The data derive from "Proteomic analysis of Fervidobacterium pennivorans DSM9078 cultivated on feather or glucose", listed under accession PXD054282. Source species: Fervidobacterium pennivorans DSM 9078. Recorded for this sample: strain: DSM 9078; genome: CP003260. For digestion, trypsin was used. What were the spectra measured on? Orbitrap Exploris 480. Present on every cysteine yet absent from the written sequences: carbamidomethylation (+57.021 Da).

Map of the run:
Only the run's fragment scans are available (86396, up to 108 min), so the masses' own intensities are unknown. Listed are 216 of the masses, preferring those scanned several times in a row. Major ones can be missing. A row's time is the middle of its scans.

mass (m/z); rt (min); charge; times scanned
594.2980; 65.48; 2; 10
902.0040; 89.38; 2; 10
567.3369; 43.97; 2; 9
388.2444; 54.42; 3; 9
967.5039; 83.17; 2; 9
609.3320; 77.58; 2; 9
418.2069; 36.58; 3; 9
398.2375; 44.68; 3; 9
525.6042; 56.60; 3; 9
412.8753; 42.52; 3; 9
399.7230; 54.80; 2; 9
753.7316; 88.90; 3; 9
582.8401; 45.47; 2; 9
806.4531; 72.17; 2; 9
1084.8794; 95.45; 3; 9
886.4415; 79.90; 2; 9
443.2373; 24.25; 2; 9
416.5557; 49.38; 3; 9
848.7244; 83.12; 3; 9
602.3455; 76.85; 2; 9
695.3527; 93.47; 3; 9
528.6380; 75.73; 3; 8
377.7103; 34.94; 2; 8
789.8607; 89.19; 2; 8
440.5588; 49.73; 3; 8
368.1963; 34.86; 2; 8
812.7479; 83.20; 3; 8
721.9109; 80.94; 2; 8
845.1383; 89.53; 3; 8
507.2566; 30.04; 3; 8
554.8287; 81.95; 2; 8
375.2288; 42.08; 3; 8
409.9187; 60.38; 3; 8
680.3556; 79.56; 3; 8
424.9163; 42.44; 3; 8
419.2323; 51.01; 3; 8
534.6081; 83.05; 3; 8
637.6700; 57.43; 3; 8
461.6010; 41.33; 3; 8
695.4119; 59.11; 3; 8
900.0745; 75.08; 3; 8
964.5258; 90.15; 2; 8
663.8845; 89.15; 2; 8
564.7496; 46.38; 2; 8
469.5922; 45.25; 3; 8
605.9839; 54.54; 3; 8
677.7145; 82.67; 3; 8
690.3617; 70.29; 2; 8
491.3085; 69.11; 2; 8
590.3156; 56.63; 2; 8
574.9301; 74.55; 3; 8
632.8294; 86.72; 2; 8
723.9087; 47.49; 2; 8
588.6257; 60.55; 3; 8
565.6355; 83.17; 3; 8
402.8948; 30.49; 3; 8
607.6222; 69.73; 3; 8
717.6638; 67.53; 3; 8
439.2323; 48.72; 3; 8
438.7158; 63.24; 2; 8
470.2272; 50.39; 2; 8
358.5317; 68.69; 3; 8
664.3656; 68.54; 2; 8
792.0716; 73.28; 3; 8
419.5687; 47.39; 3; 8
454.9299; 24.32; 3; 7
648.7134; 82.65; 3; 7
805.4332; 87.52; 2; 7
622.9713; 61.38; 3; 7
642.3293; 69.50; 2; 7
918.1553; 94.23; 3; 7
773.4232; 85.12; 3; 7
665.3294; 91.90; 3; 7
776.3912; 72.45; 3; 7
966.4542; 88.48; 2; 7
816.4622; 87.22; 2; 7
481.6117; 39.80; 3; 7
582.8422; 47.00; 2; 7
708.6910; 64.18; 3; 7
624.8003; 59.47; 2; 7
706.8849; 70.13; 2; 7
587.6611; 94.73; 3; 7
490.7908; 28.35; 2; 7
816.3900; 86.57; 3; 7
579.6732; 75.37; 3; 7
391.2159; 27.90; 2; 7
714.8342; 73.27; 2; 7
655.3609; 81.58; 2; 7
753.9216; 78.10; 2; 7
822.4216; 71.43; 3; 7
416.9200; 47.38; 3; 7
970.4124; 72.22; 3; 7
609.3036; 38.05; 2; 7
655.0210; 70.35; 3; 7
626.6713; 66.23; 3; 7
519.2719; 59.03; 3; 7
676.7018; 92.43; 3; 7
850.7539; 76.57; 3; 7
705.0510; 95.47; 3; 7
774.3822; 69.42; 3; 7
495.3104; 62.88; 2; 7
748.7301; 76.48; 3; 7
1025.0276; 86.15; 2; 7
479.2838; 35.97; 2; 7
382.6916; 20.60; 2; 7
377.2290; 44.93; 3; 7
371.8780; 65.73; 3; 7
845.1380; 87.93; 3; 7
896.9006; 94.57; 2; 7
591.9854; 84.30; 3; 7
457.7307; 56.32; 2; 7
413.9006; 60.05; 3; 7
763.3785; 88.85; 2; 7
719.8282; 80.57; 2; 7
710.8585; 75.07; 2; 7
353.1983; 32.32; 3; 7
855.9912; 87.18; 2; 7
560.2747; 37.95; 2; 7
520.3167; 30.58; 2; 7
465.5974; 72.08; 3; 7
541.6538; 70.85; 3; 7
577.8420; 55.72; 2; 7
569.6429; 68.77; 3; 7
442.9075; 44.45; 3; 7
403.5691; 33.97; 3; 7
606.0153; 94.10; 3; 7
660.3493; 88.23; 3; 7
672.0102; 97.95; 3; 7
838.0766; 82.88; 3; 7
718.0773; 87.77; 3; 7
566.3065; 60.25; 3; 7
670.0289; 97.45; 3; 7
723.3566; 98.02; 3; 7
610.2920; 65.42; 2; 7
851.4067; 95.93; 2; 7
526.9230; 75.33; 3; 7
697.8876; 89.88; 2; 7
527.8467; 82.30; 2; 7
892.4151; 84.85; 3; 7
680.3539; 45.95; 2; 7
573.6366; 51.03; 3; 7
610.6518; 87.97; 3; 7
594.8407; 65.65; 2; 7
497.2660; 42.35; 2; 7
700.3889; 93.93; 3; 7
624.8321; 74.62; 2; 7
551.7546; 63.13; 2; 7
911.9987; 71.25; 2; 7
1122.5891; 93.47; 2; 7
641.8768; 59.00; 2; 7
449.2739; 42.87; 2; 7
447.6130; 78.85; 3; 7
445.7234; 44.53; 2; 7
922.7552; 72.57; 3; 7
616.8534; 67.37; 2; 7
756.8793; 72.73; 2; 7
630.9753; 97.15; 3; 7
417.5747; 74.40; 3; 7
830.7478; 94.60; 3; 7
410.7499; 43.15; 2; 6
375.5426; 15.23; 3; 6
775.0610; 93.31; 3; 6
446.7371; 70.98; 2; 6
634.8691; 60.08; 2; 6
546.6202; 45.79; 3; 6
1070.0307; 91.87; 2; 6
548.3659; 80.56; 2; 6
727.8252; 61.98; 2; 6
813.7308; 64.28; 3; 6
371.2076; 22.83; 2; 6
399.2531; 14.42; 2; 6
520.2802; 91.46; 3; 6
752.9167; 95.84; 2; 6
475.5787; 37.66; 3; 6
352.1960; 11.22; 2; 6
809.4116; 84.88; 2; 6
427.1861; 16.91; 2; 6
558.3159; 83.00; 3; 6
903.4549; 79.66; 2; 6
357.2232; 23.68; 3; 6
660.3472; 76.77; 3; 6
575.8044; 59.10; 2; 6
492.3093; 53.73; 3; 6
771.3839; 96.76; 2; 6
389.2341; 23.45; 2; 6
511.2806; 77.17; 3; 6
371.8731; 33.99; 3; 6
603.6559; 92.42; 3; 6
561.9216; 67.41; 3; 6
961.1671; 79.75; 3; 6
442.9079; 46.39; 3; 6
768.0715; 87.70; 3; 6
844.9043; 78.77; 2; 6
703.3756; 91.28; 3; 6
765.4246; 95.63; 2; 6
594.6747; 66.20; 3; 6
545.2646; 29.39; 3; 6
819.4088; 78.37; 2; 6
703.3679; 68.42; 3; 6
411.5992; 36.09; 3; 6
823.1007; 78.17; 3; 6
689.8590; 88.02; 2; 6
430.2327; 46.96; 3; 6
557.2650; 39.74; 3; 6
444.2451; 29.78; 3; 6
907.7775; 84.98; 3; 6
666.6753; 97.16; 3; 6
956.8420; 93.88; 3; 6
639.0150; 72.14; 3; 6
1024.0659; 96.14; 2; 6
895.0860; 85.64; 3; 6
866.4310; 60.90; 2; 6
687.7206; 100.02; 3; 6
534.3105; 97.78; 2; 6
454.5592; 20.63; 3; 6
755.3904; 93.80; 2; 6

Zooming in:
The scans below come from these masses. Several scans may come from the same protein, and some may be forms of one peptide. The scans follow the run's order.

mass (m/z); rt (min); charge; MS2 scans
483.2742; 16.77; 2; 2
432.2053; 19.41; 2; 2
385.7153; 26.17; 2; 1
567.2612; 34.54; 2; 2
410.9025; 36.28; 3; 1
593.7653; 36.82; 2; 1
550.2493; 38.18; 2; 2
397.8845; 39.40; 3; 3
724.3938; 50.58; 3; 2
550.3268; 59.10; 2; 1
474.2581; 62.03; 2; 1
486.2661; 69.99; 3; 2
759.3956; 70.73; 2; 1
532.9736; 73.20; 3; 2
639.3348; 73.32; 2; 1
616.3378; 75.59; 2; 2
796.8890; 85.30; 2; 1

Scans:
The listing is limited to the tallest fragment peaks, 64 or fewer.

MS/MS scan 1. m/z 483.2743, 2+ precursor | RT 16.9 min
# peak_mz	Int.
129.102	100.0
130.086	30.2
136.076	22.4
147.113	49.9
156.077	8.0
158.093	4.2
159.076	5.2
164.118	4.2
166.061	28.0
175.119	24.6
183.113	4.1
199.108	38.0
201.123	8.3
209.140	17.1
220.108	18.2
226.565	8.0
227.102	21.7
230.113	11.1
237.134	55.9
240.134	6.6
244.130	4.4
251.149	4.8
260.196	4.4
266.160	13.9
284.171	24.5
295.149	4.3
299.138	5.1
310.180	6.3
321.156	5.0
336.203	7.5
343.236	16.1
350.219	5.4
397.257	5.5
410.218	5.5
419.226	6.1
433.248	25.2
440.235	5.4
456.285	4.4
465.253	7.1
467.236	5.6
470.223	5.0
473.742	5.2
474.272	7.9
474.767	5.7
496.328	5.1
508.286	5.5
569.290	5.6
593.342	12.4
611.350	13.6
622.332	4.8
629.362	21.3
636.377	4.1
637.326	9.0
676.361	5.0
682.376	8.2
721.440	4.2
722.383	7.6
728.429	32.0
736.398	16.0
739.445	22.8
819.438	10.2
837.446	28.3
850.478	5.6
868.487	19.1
Peptide matches:
#1 KTVEYVAR | 90%
Ion assignments: {"837.446": "y7", "175.119": "y1", "136.076": "Y immonium", "736.398": "y6", "819.438": "y7-H2O", "637.326": "y5", "474.272": "parent-H2O²⁺", "419.226": "y7²⁺", "410.218": "y7-H2O²⁺", "508.286": "y4", "158.093": "y1-NH3"}

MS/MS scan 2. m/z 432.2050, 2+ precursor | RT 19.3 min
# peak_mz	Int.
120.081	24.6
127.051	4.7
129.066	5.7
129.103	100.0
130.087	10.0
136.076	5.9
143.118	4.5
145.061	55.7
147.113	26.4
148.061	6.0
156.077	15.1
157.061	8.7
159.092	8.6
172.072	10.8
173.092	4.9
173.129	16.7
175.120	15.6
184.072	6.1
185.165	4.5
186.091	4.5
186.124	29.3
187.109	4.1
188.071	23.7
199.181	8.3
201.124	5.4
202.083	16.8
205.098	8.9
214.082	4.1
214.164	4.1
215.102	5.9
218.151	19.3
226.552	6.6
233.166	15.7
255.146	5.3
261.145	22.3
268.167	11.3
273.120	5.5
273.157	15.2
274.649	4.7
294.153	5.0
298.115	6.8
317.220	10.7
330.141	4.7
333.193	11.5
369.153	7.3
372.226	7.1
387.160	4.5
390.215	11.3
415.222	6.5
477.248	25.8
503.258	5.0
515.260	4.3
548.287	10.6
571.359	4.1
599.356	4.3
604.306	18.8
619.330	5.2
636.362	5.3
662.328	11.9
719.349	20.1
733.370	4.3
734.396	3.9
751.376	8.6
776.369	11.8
Peptide matches:
#1 SGGGGASGKW | 99%
Ion assignments: {"145.061": "b2", "477.248": "y4", "719.349": "y8", "202.083": "b3", "273.157": "int(SGK)", "662.328": "y7", "776.369": "y9", "333.193": "y2", "390.215": "y3", "172.072": "int(GGG)", "548.287": "y5", "205.098": "y1", "159.092": "W immonium", "369.153": "b6-H2O", "298.115": "b5-H2O", "184.072": "b3-H2O", "273.120": "int(GGAS)", "255.146": "int(SGK-H2O)", "294.153": "y6-H2O²⁺", "274.649": "y5²⁺", "127.051": "b2-H2O", "387.160": "b6"}

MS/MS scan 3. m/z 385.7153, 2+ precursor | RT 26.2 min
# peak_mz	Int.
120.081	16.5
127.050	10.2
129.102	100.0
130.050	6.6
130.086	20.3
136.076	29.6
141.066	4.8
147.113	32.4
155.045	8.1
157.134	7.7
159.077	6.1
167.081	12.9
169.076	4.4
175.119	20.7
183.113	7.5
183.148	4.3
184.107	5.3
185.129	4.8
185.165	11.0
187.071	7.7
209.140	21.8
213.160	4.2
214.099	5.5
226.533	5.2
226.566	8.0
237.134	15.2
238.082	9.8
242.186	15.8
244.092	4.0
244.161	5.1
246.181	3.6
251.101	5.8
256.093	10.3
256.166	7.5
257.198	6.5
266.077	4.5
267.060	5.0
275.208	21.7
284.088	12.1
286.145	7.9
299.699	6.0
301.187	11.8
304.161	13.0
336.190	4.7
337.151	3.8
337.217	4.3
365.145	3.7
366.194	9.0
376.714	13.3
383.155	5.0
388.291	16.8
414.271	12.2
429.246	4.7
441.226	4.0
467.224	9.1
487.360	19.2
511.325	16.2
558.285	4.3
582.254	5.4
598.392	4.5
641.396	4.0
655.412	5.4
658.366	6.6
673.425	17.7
Peptide matches:
#1 QMPIGPK | 70%
Ion assignments: {"129.102": "y1-H2O", "147.113": "y1", "130.086": "y1-NH3", "511.325": "y5", "376.714": "parent-H2O²⁺", "414.271": "y4", "301.187": "y3", "256.166": "y5²⁺"}

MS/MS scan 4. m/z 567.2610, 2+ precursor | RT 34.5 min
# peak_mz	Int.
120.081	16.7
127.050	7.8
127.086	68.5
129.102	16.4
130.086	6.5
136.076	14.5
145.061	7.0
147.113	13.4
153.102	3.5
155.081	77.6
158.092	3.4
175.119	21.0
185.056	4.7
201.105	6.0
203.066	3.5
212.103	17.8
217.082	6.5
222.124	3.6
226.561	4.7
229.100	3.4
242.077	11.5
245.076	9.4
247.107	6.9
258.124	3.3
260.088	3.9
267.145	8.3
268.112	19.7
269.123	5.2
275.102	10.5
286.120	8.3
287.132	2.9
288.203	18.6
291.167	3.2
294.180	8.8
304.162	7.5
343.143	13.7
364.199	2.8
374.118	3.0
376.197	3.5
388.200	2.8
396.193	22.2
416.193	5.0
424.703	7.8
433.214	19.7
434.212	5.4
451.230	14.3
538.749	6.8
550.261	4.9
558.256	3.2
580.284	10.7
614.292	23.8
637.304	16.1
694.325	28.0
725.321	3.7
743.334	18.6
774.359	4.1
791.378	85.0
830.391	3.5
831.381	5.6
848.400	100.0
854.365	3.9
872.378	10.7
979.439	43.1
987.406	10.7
Peptide matches:
#1 GPMGPGGFGGSGR | 99%
Ion assignments: {"848.400": "y10", "791.378": "y9", "155.081": "b2", "127.086": "a2", "979.439": "y11", "694.325": "y8", "396.193": "y9²⁺", "175.119": "y1", "433.214": "y5", "268.112": "b3-H2O", "212.103": "int(GPG)", "120.081": "F immonium", "637.304": "y7", "343.143": "b4", "580.284": "y6", "286.120": "b3", "424.703": "y10²⁺", "538.749": "y12²⁺", "201.105": "int(PM-CO)", "831.381": "y10-NH3", "269.123": "int(GPGG)", "416.193": "y5-NH3", "774.359": "y9-NH3", "376.197": "y4", "830.391": "y10-H2O", "158.092": "y1-NH3", "229.100": "int(PM)", "258.124": "a3", "558.256": "parent-H2O²⁺"}
Likely interfering peptide: GSDEEYFER [z=2] - b2 145.061, b3 260.088, y2 304.162, y3 451.230, y4 614.292, y5 743.334, y6 872.378, y7 987.406

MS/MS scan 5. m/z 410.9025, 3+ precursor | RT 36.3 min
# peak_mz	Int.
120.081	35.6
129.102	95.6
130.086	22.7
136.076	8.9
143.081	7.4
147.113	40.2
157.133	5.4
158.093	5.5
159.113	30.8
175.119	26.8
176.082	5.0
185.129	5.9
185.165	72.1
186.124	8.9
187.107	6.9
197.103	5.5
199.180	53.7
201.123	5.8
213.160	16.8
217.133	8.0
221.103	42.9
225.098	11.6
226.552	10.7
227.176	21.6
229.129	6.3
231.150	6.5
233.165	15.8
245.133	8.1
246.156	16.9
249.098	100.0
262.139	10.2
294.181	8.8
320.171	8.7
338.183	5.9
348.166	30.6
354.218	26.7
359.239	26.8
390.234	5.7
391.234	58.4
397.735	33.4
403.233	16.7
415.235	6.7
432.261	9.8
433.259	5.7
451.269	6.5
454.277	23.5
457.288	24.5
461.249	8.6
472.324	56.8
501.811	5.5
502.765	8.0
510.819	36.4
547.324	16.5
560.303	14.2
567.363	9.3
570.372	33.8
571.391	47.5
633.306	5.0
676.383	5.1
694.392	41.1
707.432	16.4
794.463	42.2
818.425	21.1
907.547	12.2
Peptide matches:
#1 IISVGKELEDK | 90%
Ion assignments: {"129.102": "y1-H2O", "199.180": "a2", "147.113": "y1", "130.086": "y1-NH3", "227.176": "b2", "818.425": "y7", "262.139": "y2", "502.765": "y9²⁺", "633.306": "y5"}
Likely interfering peptide: VILLSHLGRPK [z=3] - b2 213.160, y4 457.288, y5 570.372, y6 707.432, y7 794.463, y8 907.547

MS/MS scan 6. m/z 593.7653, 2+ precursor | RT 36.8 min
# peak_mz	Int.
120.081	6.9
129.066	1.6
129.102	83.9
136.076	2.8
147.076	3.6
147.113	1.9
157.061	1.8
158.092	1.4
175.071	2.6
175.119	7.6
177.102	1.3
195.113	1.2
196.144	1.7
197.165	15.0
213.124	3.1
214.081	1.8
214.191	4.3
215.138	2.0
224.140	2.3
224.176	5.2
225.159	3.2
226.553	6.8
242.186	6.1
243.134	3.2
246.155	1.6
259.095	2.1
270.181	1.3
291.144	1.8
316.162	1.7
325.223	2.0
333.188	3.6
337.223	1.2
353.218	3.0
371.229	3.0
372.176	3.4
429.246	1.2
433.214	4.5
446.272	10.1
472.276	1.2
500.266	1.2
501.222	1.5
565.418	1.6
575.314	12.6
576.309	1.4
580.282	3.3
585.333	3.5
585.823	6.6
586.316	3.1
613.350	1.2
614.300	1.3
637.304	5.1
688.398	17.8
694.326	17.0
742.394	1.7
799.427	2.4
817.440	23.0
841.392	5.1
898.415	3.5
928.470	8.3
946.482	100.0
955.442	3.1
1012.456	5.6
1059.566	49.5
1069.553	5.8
Peptide matches:
#1 SSGGGFGGFGGGRS | 90%
Ion assignments: {"694.326": "y8", "120.081": "F immonium", "1012.456": "y12", "637.304": "y7", "841.392": "y9", "433.214": "y5", "147.076": "a2", "898.415": "y10", "580.282": "y6", "955.442": "y11", "175.071": "b2", "214.081": "b3-H2O", "157.061": "b2-H2O"}

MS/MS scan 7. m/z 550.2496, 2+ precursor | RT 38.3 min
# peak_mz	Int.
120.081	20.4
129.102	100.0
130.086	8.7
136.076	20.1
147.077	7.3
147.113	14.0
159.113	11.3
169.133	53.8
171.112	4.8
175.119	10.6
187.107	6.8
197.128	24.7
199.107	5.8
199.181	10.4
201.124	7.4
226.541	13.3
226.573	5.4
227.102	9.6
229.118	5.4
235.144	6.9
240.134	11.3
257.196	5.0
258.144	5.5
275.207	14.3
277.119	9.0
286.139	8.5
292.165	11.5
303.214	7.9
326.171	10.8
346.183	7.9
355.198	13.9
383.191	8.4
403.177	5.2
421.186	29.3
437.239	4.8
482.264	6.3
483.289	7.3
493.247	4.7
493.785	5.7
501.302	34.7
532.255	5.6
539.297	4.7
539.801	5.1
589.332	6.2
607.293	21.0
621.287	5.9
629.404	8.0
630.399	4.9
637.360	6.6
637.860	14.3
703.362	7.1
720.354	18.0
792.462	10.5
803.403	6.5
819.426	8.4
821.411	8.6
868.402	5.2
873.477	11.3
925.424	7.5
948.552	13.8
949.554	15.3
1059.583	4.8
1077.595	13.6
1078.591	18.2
Relative to scan 6, this peptide measures about 87.03 Da lighter. Shifted by that mass: scan 6's y5 to 346.183 (y4 here), y6 to 493.247 (y5 here), y8 to 607.293 (y7 here), y11 to 868.402 (y10 here), y12 to 925.424 (y11 here).
Peptide matches:
#1 SSGGGFGGFGGGR | 90%
Ion assignments: {"607.293": "y7", "120.081": "F immonium", "175.119": "y1", "346.183": "y4", "925.424": "y11", "147.077": "a2", "868.402": "y10", "493.247": "y5"}

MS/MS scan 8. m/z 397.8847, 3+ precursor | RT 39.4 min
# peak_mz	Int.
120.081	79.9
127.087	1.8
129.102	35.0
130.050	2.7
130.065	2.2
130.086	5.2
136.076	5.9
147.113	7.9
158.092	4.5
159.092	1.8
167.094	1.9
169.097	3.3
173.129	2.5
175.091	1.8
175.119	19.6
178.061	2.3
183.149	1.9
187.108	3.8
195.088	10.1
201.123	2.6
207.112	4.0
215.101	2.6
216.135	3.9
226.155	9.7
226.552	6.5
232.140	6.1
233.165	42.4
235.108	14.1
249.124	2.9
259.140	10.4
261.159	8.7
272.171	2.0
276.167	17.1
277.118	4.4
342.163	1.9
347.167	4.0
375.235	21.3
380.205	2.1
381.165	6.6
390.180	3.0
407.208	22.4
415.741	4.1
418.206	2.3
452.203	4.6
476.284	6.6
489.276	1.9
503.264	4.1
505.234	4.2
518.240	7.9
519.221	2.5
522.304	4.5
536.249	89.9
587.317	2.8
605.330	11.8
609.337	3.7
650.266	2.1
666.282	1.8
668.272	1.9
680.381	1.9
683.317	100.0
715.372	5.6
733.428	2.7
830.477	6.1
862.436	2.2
Peptide matches:
#1 VDFPKPTPYK | 70%
Ion assignments: {"120.081": "F immonium", "129.102": "y1-H2O", "605.330": "y5", "147.113": "y1", "830.477": "y7", "136.076": "Y immonium", "130.086": "y1-NH3", "415.741": "y7²⁺", "187.108": "a2", "587.317": "b5", "733.428": "y6", "215.101": "b2", "489.276": "y8²⁺"}

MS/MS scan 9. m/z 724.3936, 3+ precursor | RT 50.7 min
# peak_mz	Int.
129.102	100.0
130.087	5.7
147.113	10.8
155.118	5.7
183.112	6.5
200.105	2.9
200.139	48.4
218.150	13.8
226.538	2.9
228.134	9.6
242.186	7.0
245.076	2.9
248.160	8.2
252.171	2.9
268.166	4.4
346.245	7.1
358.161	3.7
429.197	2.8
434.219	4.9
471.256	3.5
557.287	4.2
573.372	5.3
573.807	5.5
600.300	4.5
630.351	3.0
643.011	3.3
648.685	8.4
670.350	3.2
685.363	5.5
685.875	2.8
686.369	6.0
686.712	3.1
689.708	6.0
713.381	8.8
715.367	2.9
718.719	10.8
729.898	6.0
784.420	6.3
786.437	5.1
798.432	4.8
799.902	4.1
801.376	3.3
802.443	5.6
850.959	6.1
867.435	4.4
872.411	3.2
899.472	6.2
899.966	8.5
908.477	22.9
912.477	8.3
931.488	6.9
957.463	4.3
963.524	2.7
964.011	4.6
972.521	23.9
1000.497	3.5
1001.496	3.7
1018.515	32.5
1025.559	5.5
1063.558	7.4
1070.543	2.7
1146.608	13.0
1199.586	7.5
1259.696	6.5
Peptide matches: unknown

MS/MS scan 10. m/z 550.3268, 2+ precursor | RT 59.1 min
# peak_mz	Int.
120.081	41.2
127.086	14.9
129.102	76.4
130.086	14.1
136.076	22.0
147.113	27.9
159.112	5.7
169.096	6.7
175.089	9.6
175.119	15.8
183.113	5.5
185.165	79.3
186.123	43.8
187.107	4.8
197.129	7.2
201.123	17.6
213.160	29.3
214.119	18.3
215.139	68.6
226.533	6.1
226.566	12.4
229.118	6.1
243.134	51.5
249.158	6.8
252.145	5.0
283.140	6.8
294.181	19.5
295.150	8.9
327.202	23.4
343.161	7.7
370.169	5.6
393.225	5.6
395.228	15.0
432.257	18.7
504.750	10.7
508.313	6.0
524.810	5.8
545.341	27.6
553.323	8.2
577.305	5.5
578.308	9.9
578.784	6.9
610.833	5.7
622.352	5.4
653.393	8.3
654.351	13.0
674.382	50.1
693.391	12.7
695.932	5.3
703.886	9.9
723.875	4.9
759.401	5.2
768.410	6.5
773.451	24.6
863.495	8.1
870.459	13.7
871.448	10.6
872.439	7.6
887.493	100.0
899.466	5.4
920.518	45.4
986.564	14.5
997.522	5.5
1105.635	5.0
Peptide matches:
#1 IVNVEIGSLR | 99%
Ion assignments: {"887.493": "y8", "185.165": "a2", "674.382": "y6", "213.160": "b2", "545.341": "y5", "773.451": "y7", "327.202": "b3", "432.257": "y4", "175.119": "y1", "986.564": "y9", "870.459": "y8-NH3", "343.161": "int(NVE)"}

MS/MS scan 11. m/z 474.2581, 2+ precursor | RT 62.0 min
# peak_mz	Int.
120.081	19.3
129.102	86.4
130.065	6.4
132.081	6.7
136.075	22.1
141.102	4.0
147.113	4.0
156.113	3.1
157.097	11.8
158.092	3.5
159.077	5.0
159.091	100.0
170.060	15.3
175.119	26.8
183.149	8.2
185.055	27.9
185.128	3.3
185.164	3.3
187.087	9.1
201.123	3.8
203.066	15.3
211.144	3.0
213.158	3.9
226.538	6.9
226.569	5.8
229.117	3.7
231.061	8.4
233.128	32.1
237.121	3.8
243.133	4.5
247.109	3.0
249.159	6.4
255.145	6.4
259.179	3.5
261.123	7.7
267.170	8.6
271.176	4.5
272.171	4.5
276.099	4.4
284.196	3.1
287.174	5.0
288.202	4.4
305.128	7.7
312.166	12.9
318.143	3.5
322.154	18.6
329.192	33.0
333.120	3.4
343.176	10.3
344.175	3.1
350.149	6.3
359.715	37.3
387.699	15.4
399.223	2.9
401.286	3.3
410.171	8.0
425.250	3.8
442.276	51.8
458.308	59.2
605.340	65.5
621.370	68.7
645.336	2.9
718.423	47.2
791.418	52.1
Peptide matches:
#1 GVWYIGPR | 99%
Ion assignments: {"159.091": "W immonium", "129.102": "a2", "605.340": "y5", "791.418": "y6", "442.276": "y4", "329.192": "y3", "175.119": "y1", "136.075": "Y immonium", "322.154": "int(WY-CO)", "387.699": "y6-NH3²⁺", "312.166": "y3-NH3", "157.097": "b2", "343.176": "b3", "255.145": "y2-NH3", "350.149": "int(WY)", "272.171": "y2", "425.250": "y4-NH3", "158.092": "y1-NH3"}

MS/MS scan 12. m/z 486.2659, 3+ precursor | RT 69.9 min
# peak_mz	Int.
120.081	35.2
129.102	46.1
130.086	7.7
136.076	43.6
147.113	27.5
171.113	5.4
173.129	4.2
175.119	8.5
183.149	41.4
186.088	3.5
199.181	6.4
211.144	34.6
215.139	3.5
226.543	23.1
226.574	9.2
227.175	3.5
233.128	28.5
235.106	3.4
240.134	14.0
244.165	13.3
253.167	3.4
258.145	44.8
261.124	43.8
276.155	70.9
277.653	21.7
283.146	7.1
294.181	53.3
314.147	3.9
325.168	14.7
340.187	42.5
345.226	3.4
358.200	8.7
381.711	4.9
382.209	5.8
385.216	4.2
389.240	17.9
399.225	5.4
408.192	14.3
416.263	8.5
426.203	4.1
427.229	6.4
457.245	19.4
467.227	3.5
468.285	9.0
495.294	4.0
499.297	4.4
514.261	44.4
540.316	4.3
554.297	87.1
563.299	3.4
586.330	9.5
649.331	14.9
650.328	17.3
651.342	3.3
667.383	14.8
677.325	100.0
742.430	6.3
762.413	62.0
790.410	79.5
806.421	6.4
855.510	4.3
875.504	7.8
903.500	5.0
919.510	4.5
Peptide matches:
#1 IRDEYIIPYFK | 99%
Ion assignments: {"677.325": "b5", "554.297": "y4", "790.410": "b6", "762.413": "a6", "294.181": "y2", "129.102": "y1-H2O", "514.261": "b4", "261.124": "int(PY)", "136.076": "Y immonium", "183.149": "int(IP-CO)", "120.081": "F immonium", "211.144": "int(IP)", "233.128": "int(PY-CO)", "147.113": "y1", "277.653": "y4²⁺", "457.245": "y3", "649.331": "a5", "667.383": "y5", "408.192": "int(PYF)", "875.504": "a7", "130.086": "y1-NH3", "199.181": "int(II-CO)", "903.500": "b7", "385.216": "b3", "227.175": "int(II)", "253.167": "b2-NH3"}

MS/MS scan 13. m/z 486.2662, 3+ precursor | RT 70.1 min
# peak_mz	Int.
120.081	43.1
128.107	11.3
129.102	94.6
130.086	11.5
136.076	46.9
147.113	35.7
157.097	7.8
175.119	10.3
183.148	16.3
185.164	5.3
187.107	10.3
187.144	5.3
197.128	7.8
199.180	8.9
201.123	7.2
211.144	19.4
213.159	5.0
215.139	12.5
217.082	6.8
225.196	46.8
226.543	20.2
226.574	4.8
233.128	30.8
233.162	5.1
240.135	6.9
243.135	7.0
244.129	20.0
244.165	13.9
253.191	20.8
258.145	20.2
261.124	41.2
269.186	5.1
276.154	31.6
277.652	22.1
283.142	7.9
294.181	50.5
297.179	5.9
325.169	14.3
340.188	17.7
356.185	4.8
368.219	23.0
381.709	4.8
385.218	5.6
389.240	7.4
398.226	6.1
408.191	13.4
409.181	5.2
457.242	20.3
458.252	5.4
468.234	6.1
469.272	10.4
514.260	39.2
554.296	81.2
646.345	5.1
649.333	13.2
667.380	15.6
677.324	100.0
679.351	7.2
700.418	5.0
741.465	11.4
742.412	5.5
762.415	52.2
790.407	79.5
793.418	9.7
Same precursor as scan 12 and at about the same time. Recurring here: that scan's b5, b6, y1, y2, y3, y4, y4²⁺ and y5.
Peptide matches:
#1 IRDEYIIPYFK | 99%
Ion assignments: {"677.324": "b5", "129.102": "y1-H2O", "554.296": "y4", "790.407": "b6", "762.415": "a6", "294.181": "y2", "136.076": "Y immonium", "120.081": "F immonium", "261.124": "int(PY)", "514.260": "b4", "147.113": "y1", "233.128": "int(PY-CO)", "277.652": "y4²⁺", "457.242": "y3", "211.144": "int(IP)", "183.148": "int(IP-CO)", "667.380": "y5", "408.191": "int(PYF)", "649.333": "a5", "130.086": "y1-NH3", "385.218": "b3"}

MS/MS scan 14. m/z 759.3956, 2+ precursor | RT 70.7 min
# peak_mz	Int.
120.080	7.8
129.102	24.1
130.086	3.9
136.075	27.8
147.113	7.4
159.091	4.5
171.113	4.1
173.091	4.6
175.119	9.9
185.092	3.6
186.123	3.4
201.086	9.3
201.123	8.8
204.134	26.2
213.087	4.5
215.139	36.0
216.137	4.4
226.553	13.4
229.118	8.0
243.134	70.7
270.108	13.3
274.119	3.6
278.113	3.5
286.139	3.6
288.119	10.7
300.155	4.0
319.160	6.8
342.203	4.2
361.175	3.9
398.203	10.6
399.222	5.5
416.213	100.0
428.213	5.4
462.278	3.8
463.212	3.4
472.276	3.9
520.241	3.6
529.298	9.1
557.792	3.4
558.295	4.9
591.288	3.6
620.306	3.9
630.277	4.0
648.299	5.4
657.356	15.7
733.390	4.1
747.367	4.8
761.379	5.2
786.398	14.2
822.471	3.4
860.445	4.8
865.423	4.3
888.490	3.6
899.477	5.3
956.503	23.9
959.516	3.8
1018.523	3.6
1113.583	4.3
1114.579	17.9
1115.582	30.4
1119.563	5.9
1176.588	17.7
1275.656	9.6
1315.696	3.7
Peptide matches:
#1 IEVGYGLEGAIPDGK | 99%
Ion assignments: {"416.213": "y4", "243.134": "b2", "215.139": "a2", "136.075": "Y immonium", "204.134": "y2", "129.102": "y1-H2O", "956.503": "y10", "1176.588": "y12", "657.356": "y7", "786.398": "y8", "270.108": "int(PDG)", "398.203": "y4-H2O", "1275.656": "y13", "529.298": "y5", "201.123": "int(EV-CO)", "229.118": "int(EV)", "147.113": "y1", "319.160": "y3", "1119.563": "y11", "399.222": "b4", "899.477": "y9", "213.087": "int(PD)", "342.203": "b3", "171.113": "int(GL)", "300.155": "int(GLE)", "130.086": "y1-NH3", "286.139": "int(EVG)", "185.092": "int(PD-CO)", "278.113": "int(GYG)", "186.123": "y2-H2O"}

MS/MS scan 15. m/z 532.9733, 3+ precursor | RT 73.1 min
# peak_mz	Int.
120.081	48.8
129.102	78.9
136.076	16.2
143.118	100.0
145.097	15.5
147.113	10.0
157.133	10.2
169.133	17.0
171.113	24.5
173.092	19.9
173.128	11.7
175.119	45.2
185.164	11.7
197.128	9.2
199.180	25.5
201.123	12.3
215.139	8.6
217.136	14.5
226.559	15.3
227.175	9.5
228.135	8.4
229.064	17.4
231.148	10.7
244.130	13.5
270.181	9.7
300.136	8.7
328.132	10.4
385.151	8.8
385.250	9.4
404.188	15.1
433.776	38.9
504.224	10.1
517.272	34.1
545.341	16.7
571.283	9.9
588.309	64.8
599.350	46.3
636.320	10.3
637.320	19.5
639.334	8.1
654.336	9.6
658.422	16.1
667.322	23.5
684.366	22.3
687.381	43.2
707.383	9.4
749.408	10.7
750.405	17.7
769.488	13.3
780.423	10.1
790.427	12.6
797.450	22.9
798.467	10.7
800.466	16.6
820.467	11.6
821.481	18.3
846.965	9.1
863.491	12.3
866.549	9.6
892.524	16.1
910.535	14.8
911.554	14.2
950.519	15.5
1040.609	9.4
Peptide matches:
#1 GKDNGVLLLVAINDR | 99%
Ion assignments: {"588.309": "y5", "175.119": "y1", "687.381": "y6", "517.272": "y4", "797.450": "b8", "684.366": "b7", "800.466": "y7", "892.524": "b9-H2O", "404.188": "y3", "910.535": "b9", "780.423": "b8-NH3", "571.283": "b6", "270.181": "int(GVL)"}

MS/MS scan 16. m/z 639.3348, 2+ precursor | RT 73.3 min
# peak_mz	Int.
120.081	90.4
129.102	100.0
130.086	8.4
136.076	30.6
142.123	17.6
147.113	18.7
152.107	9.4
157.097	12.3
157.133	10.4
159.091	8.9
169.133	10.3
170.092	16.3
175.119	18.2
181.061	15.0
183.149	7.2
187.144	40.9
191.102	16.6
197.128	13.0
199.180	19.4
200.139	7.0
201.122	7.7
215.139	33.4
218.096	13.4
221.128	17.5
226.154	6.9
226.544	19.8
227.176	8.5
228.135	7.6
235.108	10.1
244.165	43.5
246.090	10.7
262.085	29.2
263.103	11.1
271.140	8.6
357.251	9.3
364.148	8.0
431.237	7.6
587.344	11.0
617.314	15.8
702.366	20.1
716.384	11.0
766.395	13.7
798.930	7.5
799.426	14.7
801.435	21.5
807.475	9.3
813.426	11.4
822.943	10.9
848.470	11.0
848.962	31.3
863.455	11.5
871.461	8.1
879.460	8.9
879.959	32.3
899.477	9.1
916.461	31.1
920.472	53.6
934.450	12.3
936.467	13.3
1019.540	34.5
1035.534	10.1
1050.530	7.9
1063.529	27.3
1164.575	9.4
Peptide matches:
#1 LTFDVDTELPK | 99%
Ion assignments: {"129.102": "y1-H2O", "120.081": "F immonium", "244.165": "y2", "187.144": "a2", "215.139": "b2", "916.461": "y8", "1063.529": "y9", "801.435": "y7", "702.366": "y6", "147.113": "y1", "197.128": "b2-H2O", "587.344": "y5", "1164.575": "y10", "357.251": "y3", "130.086": "y1-NH3", "364.148": "int(TFD)", "226.154": "y2-H2O"}

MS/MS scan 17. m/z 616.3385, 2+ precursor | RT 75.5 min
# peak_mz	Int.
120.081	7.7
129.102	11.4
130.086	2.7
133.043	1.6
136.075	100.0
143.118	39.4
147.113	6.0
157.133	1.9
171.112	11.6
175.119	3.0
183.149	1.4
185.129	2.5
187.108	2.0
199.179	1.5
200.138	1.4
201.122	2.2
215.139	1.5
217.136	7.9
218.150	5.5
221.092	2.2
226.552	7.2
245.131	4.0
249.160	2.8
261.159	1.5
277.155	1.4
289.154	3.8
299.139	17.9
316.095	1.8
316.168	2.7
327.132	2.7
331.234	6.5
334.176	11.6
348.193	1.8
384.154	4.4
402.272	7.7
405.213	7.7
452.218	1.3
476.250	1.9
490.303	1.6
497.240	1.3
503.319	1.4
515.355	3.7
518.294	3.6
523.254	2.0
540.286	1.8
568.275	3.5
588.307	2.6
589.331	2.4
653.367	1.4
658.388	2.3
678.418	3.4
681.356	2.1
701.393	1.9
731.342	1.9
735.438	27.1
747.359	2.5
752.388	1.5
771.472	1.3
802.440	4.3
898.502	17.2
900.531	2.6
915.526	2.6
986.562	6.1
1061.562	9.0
Peptide matches:
#1 GIYYGYLALAK | 99%
Ion assignments: {"136.075": "Y immonium", "143.118": "a2", "735.438": "y7", "299.139": "int(YY-CO)", "898.502": "y8", "334.176": "b3", "171.112": "b2", "129.102": "y1-H2O", "1061.562": "y9", "402.272": "y4", "405.213": "int(GYLA)", "331.234": "y3", "147.113": "y1", "218.150": "y2", "384.154": "int(YYG)", "515.355": "y5", "678.418": "y6", "249.160": "int(IY-CO)", "316.168": "b3-H2O", "327.132": "int(YY)", "130.086": "y1-NH3", "185.129": "int(LA)", "201.122": "y2-NH3", "221.092": "int(YG)", "157.133": "int(LA-CO)", "348.193": "int(YLA)", "200.138": "y2-H2O", "277.155": "int(IY)", "497.240": "b4"}

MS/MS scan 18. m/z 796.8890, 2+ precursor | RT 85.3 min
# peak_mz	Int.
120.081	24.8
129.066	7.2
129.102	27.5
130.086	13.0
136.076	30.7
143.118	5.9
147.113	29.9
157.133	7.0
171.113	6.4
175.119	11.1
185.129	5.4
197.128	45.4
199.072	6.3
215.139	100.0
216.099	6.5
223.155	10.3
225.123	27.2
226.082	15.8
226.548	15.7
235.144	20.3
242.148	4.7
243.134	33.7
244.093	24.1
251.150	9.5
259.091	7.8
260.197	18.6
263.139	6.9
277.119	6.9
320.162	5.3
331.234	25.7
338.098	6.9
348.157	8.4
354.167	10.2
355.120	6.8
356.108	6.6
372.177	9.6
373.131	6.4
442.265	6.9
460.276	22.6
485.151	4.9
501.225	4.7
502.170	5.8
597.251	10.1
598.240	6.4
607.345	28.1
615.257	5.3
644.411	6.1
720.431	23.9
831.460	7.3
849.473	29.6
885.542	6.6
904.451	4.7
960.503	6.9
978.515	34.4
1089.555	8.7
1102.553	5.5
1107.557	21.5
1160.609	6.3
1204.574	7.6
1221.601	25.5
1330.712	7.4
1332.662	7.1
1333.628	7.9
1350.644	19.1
Peptide matches:
#1 ELENEEELFEALK | 99%
Ion assignments: {"215.139": "a2", "978.515": "y8", "243.134": "b2", "147.113": "y1", "849.473": "y7", "607.345": "y5", "129.102": "y1-H2O", "225.123": "b2-H2O", "331.234": "y3", "1221.601": "y10", "120.081": "F immonium", "244.093": "int(EN)", "720.431": "y6", "460.276": "y4", "1107.557": "y9", "1350.644": "y11", "260.197": "y2", "226.082": "int(EN-H2O)", "130.086": "y1-NH3", "354.167": "b3-H2O", "597.251": "b5-H2O", "372.177": "b3", "1089.555": "y9-H2O", "348.157": "int(FEA)", "1333.628": "y11-NH3", "259.091": "int(EE)", "1204.574": "y10-NH3", "831.460": "y7-H2O", "157.133": "int(AL-CO)", "442.265": "y4-H2O", "960.503": "y8-H2O", "277.119": "int(FE)", "216.099": "int(EN-CO)", "598.240": "b5-NH3", "185.129": "int(AL)", "615.257": "b5"}

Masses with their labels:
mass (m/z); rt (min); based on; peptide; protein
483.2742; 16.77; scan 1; KTVEYVAR; nadE
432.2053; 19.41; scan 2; SGGGGASGKW; Beta-propeller domain-containing protein, methanol dehydrogenase (H9UEG4)
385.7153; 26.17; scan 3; QMPIGPK (uncertain); nadE, if the peptide is right
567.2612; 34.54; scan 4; GPMGPGGFGGSGR; Beta-propeller domain-containing protein, methanol dehydrogenase (H9UEG4)
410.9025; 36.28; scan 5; IISVGKELEDK; Beta-propeller domain-containing protein, methanol dehydrogenase (H9UEG4)
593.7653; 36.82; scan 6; SSGGGFGGFGGGRS; Beta-propeller domain-containing protein, methanol dehydrogenase (H9UEG4)
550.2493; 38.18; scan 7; SSGGGFGGFGGGR; Beta-propeller domain-containing protein, methanol dehydrogenase (H9UEG4)
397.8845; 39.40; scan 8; VDFPKPTPYK (uncertain); Beta-propeller domain-containing protein, methanol dehydrogenase (H9UEG4), if the peptide is right
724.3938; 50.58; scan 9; unassigned; -
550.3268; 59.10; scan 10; IVNVEIGSLR; nadE
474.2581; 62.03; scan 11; GVWYIGPR; Beta-propeller domain-containing protein, methanol dehydrogenase (H9UEG4)
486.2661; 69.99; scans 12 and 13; IRDEYIIPYFK; Beta-propeller domain-containing protein, methanol dehydrogenase (H9UEG4)
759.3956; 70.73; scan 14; IEVGYGLEGAIPDGK; Beta-propeller domain-containing protein, methanol dehydrogenase (H9UEG4)
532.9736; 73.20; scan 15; GKDNGVLLLVAINDR; Beta-propeller domain-containing protein, methanol dehydrogenase (H9UEG4)
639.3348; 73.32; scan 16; LTFDVDTELPK; Beta-propeller domain-containing protein, methanol dehydrogenase (H9UEG4)
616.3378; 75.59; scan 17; GIYYGYLALAK; Beta-propeller domain-containing protein, methanol dehydrogenase (H9UEG4)
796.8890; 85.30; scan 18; ELENEEELFEALK; nadE

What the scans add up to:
- Scans 1, 10 and 18: 3 peptides of Glutamine-dependent NAD(+) synthetase (nadE, H9UBC2). These scans cover residues 270-279, 293-305 and 531-538 of its 575 residues. Scan 3 may belong here too.
- Scans 2, 4, 5, 6, 7, 11, 12, 13, 14, 15, 16 and 17: 11 peptides of Beta-propeller domain-containing protein, methanol dehydrogenase (Ferpe_1857, H9UEG4). These scans cover residues 49-59, 94-108, 112-126, 130-140, 147-157, 167-177 and 204-247 of its 247 residues. Scan 8 may belong here too.